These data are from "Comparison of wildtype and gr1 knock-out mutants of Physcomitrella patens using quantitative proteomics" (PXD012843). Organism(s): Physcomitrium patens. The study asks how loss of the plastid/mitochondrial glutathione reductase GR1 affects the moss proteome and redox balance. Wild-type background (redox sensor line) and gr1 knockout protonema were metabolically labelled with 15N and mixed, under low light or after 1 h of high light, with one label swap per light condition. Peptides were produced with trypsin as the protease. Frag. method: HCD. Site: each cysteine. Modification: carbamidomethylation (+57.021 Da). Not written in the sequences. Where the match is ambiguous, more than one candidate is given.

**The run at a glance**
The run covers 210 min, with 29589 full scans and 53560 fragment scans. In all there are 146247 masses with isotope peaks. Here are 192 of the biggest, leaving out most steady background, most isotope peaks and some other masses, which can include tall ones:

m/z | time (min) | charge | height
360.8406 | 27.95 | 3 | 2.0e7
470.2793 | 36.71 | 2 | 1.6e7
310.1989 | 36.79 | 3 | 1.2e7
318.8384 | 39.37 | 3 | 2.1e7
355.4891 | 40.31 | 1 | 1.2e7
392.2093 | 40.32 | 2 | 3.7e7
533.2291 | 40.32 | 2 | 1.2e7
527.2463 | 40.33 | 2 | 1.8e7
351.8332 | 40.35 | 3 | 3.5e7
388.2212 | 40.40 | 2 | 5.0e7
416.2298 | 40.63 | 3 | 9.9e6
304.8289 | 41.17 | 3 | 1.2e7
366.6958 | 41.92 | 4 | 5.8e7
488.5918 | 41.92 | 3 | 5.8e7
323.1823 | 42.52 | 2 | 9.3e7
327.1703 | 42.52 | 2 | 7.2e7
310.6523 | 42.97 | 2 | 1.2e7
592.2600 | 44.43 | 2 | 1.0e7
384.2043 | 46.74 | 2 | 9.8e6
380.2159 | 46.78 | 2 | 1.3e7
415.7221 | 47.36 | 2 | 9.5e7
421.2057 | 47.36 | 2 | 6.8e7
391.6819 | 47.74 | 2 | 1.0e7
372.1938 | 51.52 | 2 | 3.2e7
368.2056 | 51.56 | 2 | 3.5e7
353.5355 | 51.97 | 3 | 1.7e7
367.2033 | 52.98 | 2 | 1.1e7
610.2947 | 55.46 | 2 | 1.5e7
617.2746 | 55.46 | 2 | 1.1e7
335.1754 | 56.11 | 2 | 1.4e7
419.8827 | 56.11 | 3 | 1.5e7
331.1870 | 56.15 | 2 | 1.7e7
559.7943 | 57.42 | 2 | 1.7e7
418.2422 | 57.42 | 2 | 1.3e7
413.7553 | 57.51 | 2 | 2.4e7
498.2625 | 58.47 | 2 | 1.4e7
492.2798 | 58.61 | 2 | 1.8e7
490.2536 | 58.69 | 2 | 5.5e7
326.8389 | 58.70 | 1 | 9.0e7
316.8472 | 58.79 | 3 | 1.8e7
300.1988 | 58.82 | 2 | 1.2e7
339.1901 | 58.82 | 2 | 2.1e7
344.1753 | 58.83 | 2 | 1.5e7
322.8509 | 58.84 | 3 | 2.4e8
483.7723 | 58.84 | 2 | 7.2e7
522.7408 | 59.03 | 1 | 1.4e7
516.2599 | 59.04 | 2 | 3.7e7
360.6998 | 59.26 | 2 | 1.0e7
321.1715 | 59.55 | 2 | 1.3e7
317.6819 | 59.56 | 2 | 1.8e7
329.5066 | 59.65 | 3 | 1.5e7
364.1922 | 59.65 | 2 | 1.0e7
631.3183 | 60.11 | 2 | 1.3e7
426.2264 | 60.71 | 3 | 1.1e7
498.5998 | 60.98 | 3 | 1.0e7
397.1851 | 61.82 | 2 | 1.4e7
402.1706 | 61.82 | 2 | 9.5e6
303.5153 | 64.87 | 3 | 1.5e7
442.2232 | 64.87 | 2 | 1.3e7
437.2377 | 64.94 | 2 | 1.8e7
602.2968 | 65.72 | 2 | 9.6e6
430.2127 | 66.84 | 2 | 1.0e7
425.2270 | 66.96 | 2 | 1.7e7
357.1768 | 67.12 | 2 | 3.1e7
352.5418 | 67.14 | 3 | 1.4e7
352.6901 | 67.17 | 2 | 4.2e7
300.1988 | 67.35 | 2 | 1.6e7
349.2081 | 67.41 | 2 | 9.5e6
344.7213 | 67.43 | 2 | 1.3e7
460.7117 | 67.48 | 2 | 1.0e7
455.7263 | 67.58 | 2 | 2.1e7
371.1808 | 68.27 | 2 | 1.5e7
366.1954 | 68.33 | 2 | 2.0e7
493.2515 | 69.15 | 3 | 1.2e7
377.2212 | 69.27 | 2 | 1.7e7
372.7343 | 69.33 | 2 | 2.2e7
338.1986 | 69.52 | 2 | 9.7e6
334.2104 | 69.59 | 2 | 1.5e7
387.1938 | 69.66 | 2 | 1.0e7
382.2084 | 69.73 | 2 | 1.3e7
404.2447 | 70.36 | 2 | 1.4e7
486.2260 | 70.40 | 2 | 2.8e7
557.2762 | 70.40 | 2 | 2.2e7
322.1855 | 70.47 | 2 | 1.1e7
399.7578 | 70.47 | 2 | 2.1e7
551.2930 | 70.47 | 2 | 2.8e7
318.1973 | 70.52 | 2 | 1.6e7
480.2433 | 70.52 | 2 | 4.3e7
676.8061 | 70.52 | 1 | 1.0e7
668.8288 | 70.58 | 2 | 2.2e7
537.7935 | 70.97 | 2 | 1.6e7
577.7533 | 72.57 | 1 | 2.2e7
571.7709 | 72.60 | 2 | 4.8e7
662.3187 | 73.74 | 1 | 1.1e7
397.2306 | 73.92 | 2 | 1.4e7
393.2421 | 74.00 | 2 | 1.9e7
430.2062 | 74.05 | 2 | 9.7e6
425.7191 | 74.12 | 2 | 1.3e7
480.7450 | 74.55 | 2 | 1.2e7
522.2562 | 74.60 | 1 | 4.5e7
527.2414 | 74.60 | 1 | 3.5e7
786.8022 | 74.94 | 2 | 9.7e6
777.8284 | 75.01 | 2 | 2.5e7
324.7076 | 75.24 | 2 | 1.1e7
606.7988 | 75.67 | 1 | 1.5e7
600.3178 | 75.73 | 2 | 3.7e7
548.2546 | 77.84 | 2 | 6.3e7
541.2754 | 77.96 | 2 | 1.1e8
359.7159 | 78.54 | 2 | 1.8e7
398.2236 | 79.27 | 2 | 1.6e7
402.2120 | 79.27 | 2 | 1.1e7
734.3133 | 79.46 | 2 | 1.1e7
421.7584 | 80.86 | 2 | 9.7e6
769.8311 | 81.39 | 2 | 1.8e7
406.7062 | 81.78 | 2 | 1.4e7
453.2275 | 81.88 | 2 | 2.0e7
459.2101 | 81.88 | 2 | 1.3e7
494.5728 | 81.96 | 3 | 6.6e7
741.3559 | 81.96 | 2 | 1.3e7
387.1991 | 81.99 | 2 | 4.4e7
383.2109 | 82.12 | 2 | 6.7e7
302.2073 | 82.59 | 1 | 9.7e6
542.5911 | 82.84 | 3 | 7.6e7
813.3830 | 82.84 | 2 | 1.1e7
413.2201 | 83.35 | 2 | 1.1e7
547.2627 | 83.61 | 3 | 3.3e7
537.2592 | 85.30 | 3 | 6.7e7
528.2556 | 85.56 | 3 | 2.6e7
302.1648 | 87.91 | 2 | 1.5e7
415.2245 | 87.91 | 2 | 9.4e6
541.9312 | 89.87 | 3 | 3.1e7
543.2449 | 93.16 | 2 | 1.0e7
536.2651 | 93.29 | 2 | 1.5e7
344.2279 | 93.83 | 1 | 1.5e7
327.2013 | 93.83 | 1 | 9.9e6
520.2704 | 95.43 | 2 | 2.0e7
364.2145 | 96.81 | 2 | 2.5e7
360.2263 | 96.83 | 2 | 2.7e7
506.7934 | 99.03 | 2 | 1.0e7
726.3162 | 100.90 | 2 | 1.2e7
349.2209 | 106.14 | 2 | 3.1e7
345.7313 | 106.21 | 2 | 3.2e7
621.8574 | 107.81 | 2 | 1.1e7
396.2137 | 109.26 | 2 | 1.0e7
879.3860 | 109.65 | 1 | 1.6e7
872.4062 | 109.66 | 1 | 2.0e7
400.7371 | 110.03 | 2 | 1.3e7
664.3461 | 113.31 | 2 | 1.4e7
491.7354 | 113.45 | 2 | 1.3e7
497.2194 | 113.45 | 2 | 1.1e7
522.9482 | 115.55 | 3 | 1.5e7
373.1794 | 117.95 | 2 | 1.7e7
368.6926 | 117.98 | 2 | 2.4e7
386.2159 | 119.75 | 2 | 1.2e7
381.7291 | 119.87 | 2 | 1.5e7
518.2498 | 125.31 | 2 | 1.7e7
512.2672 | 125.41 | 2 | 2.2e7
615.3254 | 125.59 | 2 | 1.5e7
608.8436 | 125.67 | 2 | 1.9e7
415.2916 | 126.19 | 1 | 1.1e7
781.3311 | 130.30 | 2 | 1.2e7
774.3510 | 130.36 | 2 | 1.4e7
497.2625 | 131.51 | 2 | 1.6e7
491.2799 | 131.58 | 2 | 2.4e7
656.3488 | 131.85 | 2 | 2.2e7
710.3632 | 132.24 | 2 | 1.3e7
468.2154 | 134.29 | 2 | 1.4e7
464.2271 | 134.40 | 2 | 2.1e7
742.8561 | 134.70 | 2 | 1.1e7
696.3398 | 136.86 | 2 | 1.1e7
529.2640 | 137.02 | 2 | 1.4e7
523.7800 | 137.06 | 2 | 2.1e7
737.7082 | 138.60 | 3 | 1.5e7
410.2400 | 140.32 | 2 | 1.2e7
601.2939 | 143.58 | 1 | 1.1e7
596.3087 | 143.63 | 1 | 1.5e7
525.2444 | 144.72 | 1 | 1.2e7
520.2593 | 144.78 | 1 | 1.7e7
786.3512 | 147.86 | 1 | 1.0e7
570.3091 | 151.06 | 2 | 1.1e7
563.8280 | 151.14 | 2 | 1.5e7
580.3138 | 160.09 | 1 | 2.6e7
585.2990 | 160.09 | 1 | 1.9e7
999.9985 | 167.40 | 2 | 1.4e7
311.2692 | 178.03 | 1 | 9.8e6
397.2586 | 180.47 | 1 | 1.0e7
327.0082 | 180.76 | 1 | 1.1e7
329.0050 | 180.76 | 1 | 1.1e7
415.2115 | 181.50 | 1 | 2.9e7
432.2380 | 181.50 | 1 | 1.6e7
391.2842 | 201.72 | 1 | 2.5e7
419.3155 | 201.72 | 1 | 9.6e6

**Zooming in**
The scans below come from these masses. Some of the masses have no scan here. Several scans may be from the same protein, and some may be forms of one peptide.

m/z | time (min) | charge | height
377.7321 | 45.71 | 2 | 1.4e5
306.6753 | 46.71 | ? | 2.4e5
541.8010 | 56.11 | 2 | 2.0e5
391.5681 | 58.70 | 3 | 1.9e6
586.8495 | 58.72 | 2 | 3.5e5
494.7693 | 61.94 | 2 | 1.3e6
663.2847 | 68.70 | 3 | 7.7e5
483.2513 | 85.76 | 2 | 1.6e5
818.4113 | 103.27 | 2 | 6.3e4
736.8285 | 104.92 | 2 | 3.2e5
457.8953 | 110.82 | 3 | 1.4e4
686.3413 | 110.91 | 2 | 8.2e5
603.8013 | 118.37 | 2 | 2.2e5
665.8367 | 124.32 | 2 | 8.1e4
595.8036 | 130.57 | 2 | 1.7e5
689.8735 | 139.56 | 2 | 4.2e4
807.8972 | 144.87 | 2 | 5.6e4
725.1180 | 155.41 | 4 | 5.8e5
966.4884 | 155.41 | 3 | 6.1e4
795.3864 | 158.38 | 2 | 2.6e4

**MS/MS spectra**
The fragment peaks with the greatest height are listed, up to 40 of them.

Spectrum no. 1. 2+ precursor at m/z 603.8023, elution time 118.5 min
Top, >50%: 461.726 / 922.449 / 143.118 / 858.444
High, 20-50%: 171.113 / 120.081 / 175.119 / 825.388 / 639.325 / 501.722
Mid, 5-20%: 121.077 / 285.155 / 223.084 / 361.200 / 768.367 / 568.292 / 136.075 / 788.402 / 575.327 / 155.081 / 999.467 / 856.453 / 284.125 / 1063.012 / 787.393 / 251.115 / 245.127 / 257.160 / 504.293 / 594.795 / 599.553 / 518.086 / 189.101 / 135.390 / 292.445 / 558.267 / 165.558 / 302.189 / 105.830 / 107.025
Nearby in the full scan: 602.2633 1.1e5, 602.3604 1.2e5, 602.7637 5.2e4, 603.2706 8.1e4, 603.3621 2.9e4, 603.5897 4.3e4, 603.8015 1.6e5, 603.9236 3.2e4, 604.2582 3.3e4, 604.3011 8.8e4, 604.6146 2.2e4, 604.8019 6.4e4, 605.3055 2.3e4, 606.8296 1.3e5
Peptide: GLNPGEAFM[+15.9949]VR 99%
From: Carbonic anhydrase (LOC112286940, A0A7I4BP56)
Fragment annotation:
- immonium F, 120.081
- a2, 143.118
- internal PG, 155.081
- b2, 171.113
- y1, 175.119
- a3, 257.160
- internal PGE, 284.125
- b3, 285.155
- y8^2+, 461.726
- y4-CH4SO, 504.293
- y4, 568.292
- y5-CH4SO, 575.327
- prec-H2O^2+, 594.795
- y5, 639.325
- y6, 768.367
- y7, 825.388
- y8-CH4SO, 858.444
- y8, 922.449

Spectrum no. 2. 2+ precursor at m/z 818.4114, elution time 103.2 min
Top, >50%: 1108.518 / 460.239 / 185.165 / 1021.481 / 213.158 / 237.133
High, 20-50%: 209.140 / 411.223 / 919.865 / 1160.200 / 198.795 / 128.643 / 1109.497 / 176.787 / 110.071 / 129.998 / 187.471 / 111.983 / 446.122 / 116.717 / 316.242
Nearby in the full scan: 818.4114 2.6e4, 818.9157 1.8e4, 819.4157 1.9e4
Peptide: VLESVSPEYTAPESK 90%
From: Uncharacterized protein (LOC112275526, A0A7I4CH93)
Fragment annotation:
- a2, 185.165
- b2, 213.158
- b4-H2O, 411.223
- y4, 460.239
- y9, 1021.481
- y10, 1108.518

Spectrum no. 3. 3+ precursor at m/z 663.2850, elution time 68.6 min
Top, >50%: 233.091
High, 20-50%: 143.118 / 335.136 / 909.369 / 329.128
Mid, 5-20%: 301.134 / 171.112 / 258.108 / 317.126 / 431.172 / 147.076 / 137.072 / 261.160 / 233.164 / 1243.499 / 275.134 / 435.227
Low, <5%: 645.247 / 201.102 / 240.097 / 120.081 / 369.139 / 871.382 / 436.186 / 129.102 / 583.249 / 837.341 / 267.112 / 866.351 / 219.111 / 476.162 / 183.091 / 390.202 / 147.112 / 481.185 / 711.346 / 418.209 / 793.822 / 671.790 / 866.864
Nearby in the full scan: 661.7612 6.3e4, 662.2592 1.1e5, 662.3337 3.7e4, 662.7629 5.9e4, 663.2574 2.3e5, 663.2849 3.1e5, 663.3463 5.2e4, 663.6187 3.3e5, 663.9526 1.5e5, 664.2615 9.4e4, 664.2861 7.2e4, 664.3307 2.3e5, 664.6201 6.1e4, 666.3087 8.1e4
Peptide: AVSGSDEVDEQCKFCEK 99%
From: Carbonic anhydrase (LOC112286940, A0A7I4BP56)
Fragment annotation:
- immonium F, 120.081
- y1-H2O, 129.102
- a2, 143.118
- y1, 147.112
- b2, 171.112
- y3, 436.186
- y4, 583.249
- y10^2+, 671.790
- y5, 711.346
- y12^2+, 793.822
- y13^2+, 837.341
- y6, 871.382
- y15^2+, 909.369
- y9, 1243.499

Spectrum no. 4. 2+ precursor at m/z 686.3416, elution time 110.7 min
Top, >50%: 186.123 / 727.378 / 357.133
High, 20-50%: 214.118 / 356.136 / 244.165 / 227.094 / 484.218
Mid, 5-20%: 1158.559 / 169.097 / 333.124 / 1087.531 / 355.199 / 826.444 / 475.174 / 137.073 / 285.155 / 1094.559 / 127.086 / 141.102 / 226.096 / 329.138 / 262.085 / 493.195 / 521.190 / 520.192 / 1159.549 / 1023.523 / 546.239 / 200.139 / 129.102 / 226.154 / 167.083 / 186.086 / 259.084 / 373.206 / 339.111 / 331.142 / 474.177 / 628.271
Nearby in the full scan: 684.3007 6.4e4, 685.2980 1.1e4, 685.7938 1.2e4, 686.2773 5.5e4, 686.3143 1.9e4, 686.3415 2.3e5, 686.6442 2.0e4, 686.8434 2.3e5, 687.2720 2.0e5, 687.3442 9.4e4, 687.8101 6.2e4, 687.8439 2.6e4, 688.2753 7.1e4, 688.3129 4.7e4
Peptide: NVANM[+15.9949]VPAWEPK 99%
From: Carbonic anhydrase (LOC112286940, A0A7I4BP56)
Fragment annotation:
- y1-H2O, 129.102
- internal PA-CO, 141.102
- internal PA, 169.097
- internal AN, 186.086
- a2, 186.123
- b2, 214.118
- y2-H2O, 226.154
- y2, 244.165
- internal NM[+15.9949], 262.085
- b3, 285.155
- internal ANM[+15.9949], 333.124
- y3-H2O, 355.199
- y3, 373.206
- internal PAWE, 484.218
- b6-NH3, 628.271
- y6, 727.378
- y7, 826.444
- y9-CH4SO, 1023.523
- y9, 1087.531
- y10-CH4SO, 1094.559
- y10, 1158.559

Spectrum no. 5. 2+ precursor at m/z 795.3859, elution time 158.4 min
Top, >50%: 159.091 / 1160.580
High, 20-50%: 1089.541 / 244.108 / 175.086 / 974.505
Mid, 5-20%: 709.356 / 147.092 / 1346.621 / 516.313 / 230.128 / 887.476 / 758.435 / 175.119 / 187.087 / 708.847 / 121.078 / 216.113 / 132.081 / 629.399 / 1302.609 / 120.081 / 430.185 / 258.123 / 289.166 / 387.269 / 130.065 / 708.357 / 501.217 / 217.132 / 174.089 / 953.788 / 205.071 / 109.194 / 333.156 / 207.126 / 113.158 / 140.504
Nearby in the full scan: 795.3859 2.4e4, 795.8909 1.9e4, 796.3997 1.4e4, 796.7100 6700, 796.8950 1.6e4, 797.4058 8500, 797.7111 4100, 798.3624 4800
Peptide: GWWADSEEIEVIR 99%
From: Protein kinase domain-containing protein (LOC112272735, A0A7I4BJF5)
Fragment annotation:
- immonium W, 159.091
- y1, 175.119
- a2, 216.113
- internal WA-CO, 230.128
- b2, 244.108
- internal WA, 258.123
- y3, 387.269
- b3, 430.185
- b4, 501.217
- y4, 516.313
- y5, 629.399
- y6, 758.435
- y7, 887.476
- y8, 974.505
- y9, 1089.541
- y10, 1160.580

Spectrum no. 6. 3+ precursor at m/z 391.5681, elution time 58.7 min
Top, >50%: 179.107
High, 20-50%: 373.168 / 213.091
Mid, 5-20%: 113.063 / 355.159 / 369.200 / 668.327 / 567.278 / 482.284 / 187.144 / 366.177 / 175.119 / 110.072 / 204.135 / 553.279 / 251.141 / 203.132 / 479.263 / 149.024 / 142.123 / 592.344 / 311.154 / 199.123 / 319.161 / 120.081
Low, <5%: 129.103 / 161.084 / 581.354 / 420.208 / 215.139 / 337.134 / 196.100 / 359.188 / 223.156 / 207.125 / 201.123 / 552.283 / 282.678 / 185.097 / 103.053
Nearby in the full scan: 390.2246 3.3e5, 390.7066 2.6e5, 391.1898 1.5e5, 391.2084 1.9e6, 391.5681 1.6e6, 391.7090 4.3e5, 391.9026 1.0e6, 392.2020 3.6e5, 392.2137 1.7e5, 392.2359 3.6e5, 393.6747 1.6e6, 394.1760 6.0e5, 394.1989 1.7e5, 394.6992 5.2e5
Peptide: VEHIIVIGHR 99%
From: Carbonic anhydrase (LOC112286940, A0A7I4BP56)
Fragment annotation:
- immonium H, 110.072
- y1, 175.119
- a2, 201.123
- b3, 366.177
- y3, 369.200
- b4, 479.263
- y4, 482.284
- y5, 581.354
- b5, 592.344

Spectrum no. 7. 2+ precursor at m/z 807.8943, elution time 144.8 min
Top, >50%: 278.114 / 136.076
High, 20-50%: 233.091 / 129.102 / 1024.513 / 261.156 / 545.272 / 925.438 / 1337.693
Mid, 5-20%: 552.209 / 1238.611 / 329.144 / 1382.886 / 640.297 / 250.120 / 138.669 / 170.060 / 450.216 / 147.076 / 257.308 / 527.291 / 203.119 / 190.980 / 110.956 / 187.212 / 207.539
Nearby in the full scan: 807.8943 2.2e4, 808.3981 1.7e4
Peptide: YNVDVVCEYIVNK 90%
From: protein-synthesizing GTPase (LOC112284873, A9TD58)
Fragment annotation:
- y1-H2O, 129.102
- immonium Y, 136.076
- a2, 250.120
- y2, 261.156
- b2, 278.114
- internal NVD, 329.144
- internal VCEY, 552.209
- y7, 925.438
- y8, 1024.513
- y10, 1238.611

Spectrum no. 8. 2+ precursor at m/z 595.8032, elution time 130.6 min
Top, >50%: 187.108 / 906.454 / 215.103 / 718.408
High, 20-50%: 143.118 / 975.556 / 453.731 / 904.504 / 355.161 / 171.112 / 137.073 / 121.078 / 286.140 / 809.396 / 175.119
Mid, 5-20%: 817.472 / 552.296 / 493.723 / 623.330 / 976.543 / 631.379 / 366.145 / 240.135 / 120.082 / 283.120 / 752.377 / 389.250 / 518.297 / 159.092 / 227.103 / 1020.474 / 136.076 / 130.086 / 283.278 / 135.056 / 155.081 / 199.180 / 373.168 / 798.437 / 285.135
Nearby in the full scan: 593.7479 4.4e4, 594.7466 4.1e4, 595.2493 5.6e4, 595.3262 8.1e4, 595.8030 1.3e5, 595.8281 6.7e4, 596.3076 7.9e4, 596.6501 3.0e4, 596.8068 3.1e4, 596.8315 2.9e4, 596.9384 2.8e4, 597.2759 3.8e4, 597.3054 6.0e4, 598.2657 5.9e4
Compared with scan 1, this peptide measures about 16.00 Da lighter. The peaks in common include scan 1's b2 and y1. Shifted by that mass: scan 1's y4 to 552.296, y5 to 623.330, y6 to 752.377, y7 to 809.396, y8 to 906.454.
Peptide: GLNPGEAFMVR 99%
From: Carbonic anhydrase (LOC112286940, A0A7I4BP56)
Fragment annotation:
- immonium F, 120.082
- a2, 143.118
- b2, 171.112
- y1, 175.119
- internal PGEA, 355.161
- y8^2+, 453.731
- y4, 552.296
- y5, 623.330
- y6, 752.377
- y7, 809.396
- y8, 906.454

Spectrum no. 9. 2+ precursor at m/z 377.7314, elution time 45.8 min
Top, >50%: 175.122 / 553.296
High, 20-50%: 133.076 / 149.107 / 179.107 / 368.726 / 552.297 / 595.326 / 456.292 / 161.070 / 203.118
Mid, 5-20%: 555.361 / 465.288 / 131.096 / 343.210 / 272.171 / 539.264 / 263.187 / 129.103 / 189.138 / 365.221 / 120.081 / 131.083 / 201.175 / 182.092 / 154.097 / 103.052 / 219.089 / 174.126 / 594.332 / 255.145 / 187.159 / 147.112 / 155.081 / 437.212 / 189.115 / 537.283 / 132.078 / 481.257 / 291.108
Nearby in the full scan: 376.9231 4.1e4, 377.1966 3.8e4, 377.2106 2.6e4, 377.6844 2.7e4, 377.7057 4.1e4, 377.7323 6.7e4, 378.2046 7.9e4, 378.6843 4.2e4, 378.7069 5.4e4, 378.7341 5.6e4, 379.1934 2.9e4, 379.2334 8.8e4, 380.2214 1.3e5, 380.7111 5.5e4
Peptide: QAVLAPR 99%
From: Protein kinase domain-containing protein (LOC112272735, A0A7I4BJF5)
Fragment annotation:
- y1, 175.122
- b2-H2O, 182.092
- y2-NH3, 255.145
- y2, 272.171
- y3, 343.210
- prec-H2O^2+, 368.726
- y4, 456.292
- b5-H2O, 465.288
- y5, 555.361

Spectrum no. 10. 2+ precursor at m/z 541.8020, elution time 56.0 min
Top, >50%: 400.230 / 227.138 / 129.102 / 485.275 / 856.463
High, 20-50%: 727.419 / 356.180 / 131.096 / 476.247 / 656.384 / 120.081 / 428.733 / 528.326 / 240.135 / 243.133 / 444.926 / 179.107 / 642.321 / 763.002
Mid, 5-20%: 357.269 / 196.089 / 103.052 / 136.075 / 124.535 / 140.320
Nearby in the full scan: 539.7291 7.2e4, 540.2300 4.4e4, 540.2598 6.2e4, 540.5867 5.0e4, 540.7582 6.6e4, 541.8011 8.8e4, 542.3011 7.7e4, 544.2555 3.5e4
Peptide: [+42.0106]-ALEAQKPAGR 99%
From: EF-hand domain-containing protein (LOC112278382, A0A2K1IB37)
Fragment annotation:
- b2, 227.138
- internal LE, 243.133
- b3, 356.180
- y4, 400.230
- y8^2+, 428.733
- y9^2+, 485.275
- y5, 528.326
- y6, 656.384
- y7, 727.419
- y8, 856.463

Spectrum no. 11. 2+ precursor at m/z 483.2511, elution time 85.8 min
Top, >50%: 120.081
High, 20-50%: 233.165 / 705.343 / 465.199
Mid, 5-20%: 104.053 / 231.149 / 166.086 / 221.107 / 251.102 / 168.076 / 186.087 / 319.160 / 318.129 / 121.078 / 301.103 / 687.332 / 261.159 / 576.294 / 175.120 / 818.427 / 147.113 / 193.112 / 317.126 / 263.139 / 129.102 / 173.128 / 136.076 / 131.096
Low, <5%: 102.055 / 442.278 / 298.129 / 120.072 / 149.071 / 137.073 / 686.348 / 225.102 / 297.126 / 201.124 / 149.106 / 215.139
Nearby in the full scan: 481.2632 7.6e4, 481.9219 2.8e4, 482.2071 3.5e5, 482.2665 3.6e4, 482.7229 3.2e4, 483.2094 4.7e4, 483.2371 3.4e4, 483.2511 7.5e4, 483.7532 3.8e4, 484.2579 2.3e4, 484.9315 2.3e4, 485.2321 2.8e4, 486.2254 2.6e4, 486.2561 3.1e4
Peptide: FLEGSIGDK 85%
From: Protein kinase domain-containing protein (LOC112272735, A0A7I4BJF5)
Fragment annotation:
- immonium E, 102.055
- immonium F, 120.081
- y1-H2O, 129.102
- y1, 147.113
- internal SI-CO, 173.128
- internal SI, 201.124
- a2, 233.165
- b2, 261.159
- y3, 319.160
- y6, 576.294
- b7-H2O, 686.348
- y7-H2O, 687.332
- y7, 705.343
- y8, 818.427

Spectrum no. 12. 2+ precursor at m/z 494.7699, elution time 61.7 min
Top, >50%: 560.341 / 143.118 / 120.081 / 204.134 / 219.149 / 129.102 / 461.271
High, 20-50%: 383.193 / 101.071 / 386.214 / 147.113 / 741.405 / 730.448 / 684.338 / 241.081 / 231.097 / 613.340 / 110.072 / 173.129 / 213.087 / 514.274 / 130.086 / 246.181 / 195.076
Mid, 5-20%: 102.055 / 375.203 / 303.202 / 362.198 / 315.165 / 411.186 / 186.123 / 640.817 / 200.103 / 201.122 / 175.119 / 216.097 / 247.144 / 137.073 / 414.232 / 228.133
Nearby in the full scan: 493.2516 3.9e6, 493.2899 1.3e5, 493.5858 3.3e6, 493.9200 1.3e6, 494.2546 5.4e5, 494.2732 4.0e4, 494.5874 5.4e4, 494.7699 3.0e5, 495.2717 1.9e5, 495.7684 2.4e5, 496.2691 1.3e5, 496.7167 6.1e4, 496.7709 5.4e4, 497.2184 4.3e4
Peptide: EEGIVSQVK 99%
From: Cysteine protease (LOC112286849, A0A2K1K255)
Fragment annotation:
- immonium Q, 101.071
- a1, 102.055
- y1-H2O, 129.102
- y1-NH3, 130.086
- y1, 147.113
- a2, 231.097
- b2-H2O, 241.081
- y2, 246.181
- internal VSQ, 315.165
- b4-H2O, 411.186
- internal VSQV, 414.232
- y4, 461.271
- y5, 560.341
- y7, 730.448

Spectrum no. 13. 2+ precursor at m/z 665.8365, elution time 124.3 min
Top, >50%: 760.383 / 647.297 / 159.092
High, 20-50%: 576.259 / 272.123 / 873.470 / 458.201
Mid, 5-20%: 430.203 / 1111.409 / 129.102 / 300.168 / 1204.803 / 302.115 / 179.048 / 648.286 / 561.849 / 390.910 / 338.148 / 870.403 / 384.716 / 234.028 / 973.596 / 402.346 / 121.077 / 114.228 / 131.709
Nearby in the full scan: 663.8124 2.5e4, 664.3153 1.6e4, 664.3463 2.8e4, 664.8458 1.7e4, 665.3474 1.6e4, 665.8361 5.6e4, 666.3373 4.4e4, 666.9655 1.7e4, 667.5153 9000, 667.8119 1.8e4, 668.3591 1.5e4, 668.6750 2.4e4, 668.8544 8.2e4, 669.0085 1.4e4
Peptide: VGDWIIAGENEK 90%
From: Protein kinase domain-containing protein (LOC112272735, A0A7I4BJF5)
Fragment annotation:
- a2, 129.102
- immonium W, 159.092
- b3, 272.123
- internal WI, 300.168
- internal DW, 302.115
- b4, 458.201
- y5, 576.259
- y6, 647.297
- y7, 760.383
- y8, 873.470

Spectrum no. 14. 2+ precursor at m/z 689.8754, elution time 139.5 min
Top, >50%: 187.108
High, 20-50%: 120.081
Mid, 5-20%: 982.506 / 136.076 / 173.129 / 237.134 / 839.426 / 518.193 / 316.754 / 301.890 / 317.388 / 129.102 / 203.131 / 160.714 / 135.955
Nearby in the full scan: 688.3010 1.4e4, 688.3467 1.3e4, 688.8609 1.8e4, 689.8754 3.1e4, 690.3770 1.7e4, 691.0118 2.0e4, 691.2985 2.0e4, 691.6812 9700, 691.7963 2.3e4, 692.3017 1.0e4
Peptide: HVETYPGVVPLPA 75%
From: Uncharacterized protein (LOC112275526, A0A7I4CH93), if the peptide is right
Fragment annotation:
- immonium Y, 136.076
- y2, 187.108
- b2, 237.134
- b9, 982.506

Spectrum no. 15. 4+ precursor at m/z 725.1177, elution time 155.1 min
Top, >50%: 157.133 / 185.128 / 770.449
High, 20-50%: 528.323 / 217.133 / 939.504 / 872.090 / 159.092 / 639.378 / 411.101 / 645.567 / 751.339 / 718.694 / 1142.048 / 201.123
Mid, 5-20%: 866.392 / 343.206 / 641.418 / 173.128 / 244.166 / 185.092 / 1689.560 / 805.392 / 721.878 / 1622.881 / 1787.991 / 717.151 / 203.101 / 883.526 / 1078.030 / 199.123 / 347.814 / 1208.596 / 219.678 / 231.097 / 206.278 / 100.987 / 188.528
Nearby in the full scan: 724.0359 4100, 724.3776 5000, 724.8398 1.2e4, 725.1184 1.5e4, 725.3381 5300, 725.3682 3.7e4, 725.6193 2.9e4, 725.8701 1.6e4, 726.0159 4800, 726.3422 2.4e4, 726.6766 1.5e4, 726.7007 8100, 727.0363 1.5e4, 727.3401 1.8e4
Peptide: ALVTTEEGQGSHDFIENWLEIGKPAR 90%
From: Carbonic anhydrase (LOC112286940, A0A7I4BP56)
Fragment annotation:
- a2, 157.133
- immonium W, 159.092
- internal VT-CO, 173.128
- internal TT-H2O, 185.092
- b2, 185.128
- internal VT, 201.123
- internal TT, 203.101
- internal TE, 231.097
- y3, 343.206
- y5, 528.323
- y6, 641.418
- y19^3+, 718.694
- y7, 770.449
- y23^3+, 872.090
- y8, 883.526
- y20^2+, 1142.048

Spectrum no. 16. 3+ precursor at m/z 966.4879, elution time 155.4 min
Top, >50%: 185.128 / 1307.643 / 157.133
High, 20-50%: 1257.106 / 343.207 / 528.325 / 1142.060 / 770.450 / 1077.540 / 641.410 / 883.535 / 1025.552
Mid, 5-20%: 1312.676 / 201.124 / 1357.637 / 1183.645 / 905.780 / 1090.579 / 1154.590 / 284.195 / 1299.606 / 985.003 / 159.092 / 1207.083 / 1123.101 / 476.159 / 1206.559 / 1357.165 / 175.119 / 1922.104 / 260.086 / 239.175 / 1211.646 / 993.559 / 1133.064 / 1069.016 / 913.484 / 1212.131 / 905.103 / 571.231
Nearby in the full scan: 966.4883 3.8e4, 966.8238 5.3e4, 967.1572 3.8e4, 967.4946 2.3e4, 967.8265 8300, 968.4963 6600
The same neutral mass as scan 15, in a different charge state and at about the same time. Recurring here: scan 15's b2, y3, y5, y6, y7, y8 and y20^2+.
Peptide: ALVTTEEGQGSHDFIENWLEIGKPAR 99%
From: Carbonic anhydrase (LOC112286940, A0A7I4BP56)
Fragment annotation:
- a2, 157.133
- immonium W, 159.092
- y1, 175.119
- b2, 185.128
- internal VT, 201.124
- b3, 284.195
- y3, 343.207
- y5, 528.325
- y6, 641.410
- y7, 770.450
- y8, 883.535
- y17^2+, 985.003
- y19-NH3^2+, 1069.016
- y19^2+, 1077.540
- y20-H2O^2+, 1133.064
- y20^2+, 1142.060
- y10, 1183.645
- y22^2+, 1257.106
- y23^2+, 1307.643
- y24^2+, 1357.165

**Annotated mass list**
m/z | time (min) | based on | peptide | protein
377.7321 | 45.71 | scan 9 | QAVLAPR | Protein kinase domain-containing protein (A0A7I4BJF5)
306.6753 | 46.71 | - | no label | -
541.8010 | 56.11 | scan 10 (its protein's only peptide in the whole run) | [+42.0106]-ALEAQKPAGR | EF-hand domain-containing protein (A0A2K1IB37) (rests on one peptide)
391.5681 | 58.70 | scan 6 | VEHIIVIGHR | Carbonic anhydrase (A0A7I4BP56)
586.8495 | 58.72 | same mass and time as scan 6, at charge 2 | VEHIIVIGHR | Carbonic anhydrase (A0A7I4BP56)
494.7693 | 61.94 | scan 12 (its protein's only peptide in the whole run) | EEGIVSQVK | Cysteine protease (A0A2K1K255) (rests on one peptide)
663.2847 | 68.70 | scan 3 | AVSGSDEVDEQCKFCEK | Carbonic anhydrase (A0A7I4BP56)
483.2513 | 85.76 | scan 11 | FLEGSIGDK | Protein kinase domain-containing protein (A0A7I4BJF5)
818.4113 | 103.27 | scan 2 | VLESVSPEYTAPESK | Uncharacterized protein (A0A7I4CH93)
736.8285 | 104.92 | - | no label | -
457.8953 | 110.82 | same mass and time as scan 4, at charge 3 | NVANM[+15.9949]VPAWEPK | Carbonic anhydrase (A0A7I4BP56)
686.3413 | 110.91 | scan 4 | NVANM[+15.9949]VPAWEPK | Carbonic anhydrase (A0A7I4BP56)
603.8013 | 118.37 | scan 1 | GLNPGEAFM[+15.9949]VR | Carbonic anhydrase (A0A7I4BP56)
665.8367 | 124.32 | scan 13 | VGDWIIAGENEK | Protein kinase domain-containing protein (A0A7I4BJF5)
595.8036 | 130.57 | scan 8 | GLNPGEAFMVR | Carbonic anhydrase (A0A7I4BP56)
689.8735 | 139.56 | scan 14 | HVETYPGVVPLPA (uncertain) | Uncharacterized protein (A0A7I4CH93), if the peptide is right
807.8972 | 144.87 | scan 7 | YNVDVVCEYIVNK | protein-synthesizing GTPase (A9TD58)
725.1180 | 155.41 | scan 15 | ALVTTEEGQGSHDFIENWLEIGKPAR | Carbonic anhydrase (A0A7I4BP56)
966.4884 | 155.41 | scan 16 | ALVTTEEGQGSHDFIENWLEIGKPAR | Carbonic anhydrase (A0A7I4BP56)
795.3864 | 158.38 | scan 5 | GWWADSEEIEVIR | Protein kinase domain-containing protein (A0A7I4BJF5)

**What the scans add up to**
- Scans 1, 3, 4, 6, 8, 15 and 16: 5 peptides of Carbonic anhydrase (LOC112286940, A0A7I4BP56). These scans cover residues 140-162, 181-190, 197-222 and 227-243 of its 297 residues.
- Scans 5, 9, 11 and 13: 4 peptides of Protein kinase domain-containing protein (LOC112272735, A0A7I4BJF5). These scans cover residues 140-148, 328-339, 519-525 and 563-575 of its 685 residues.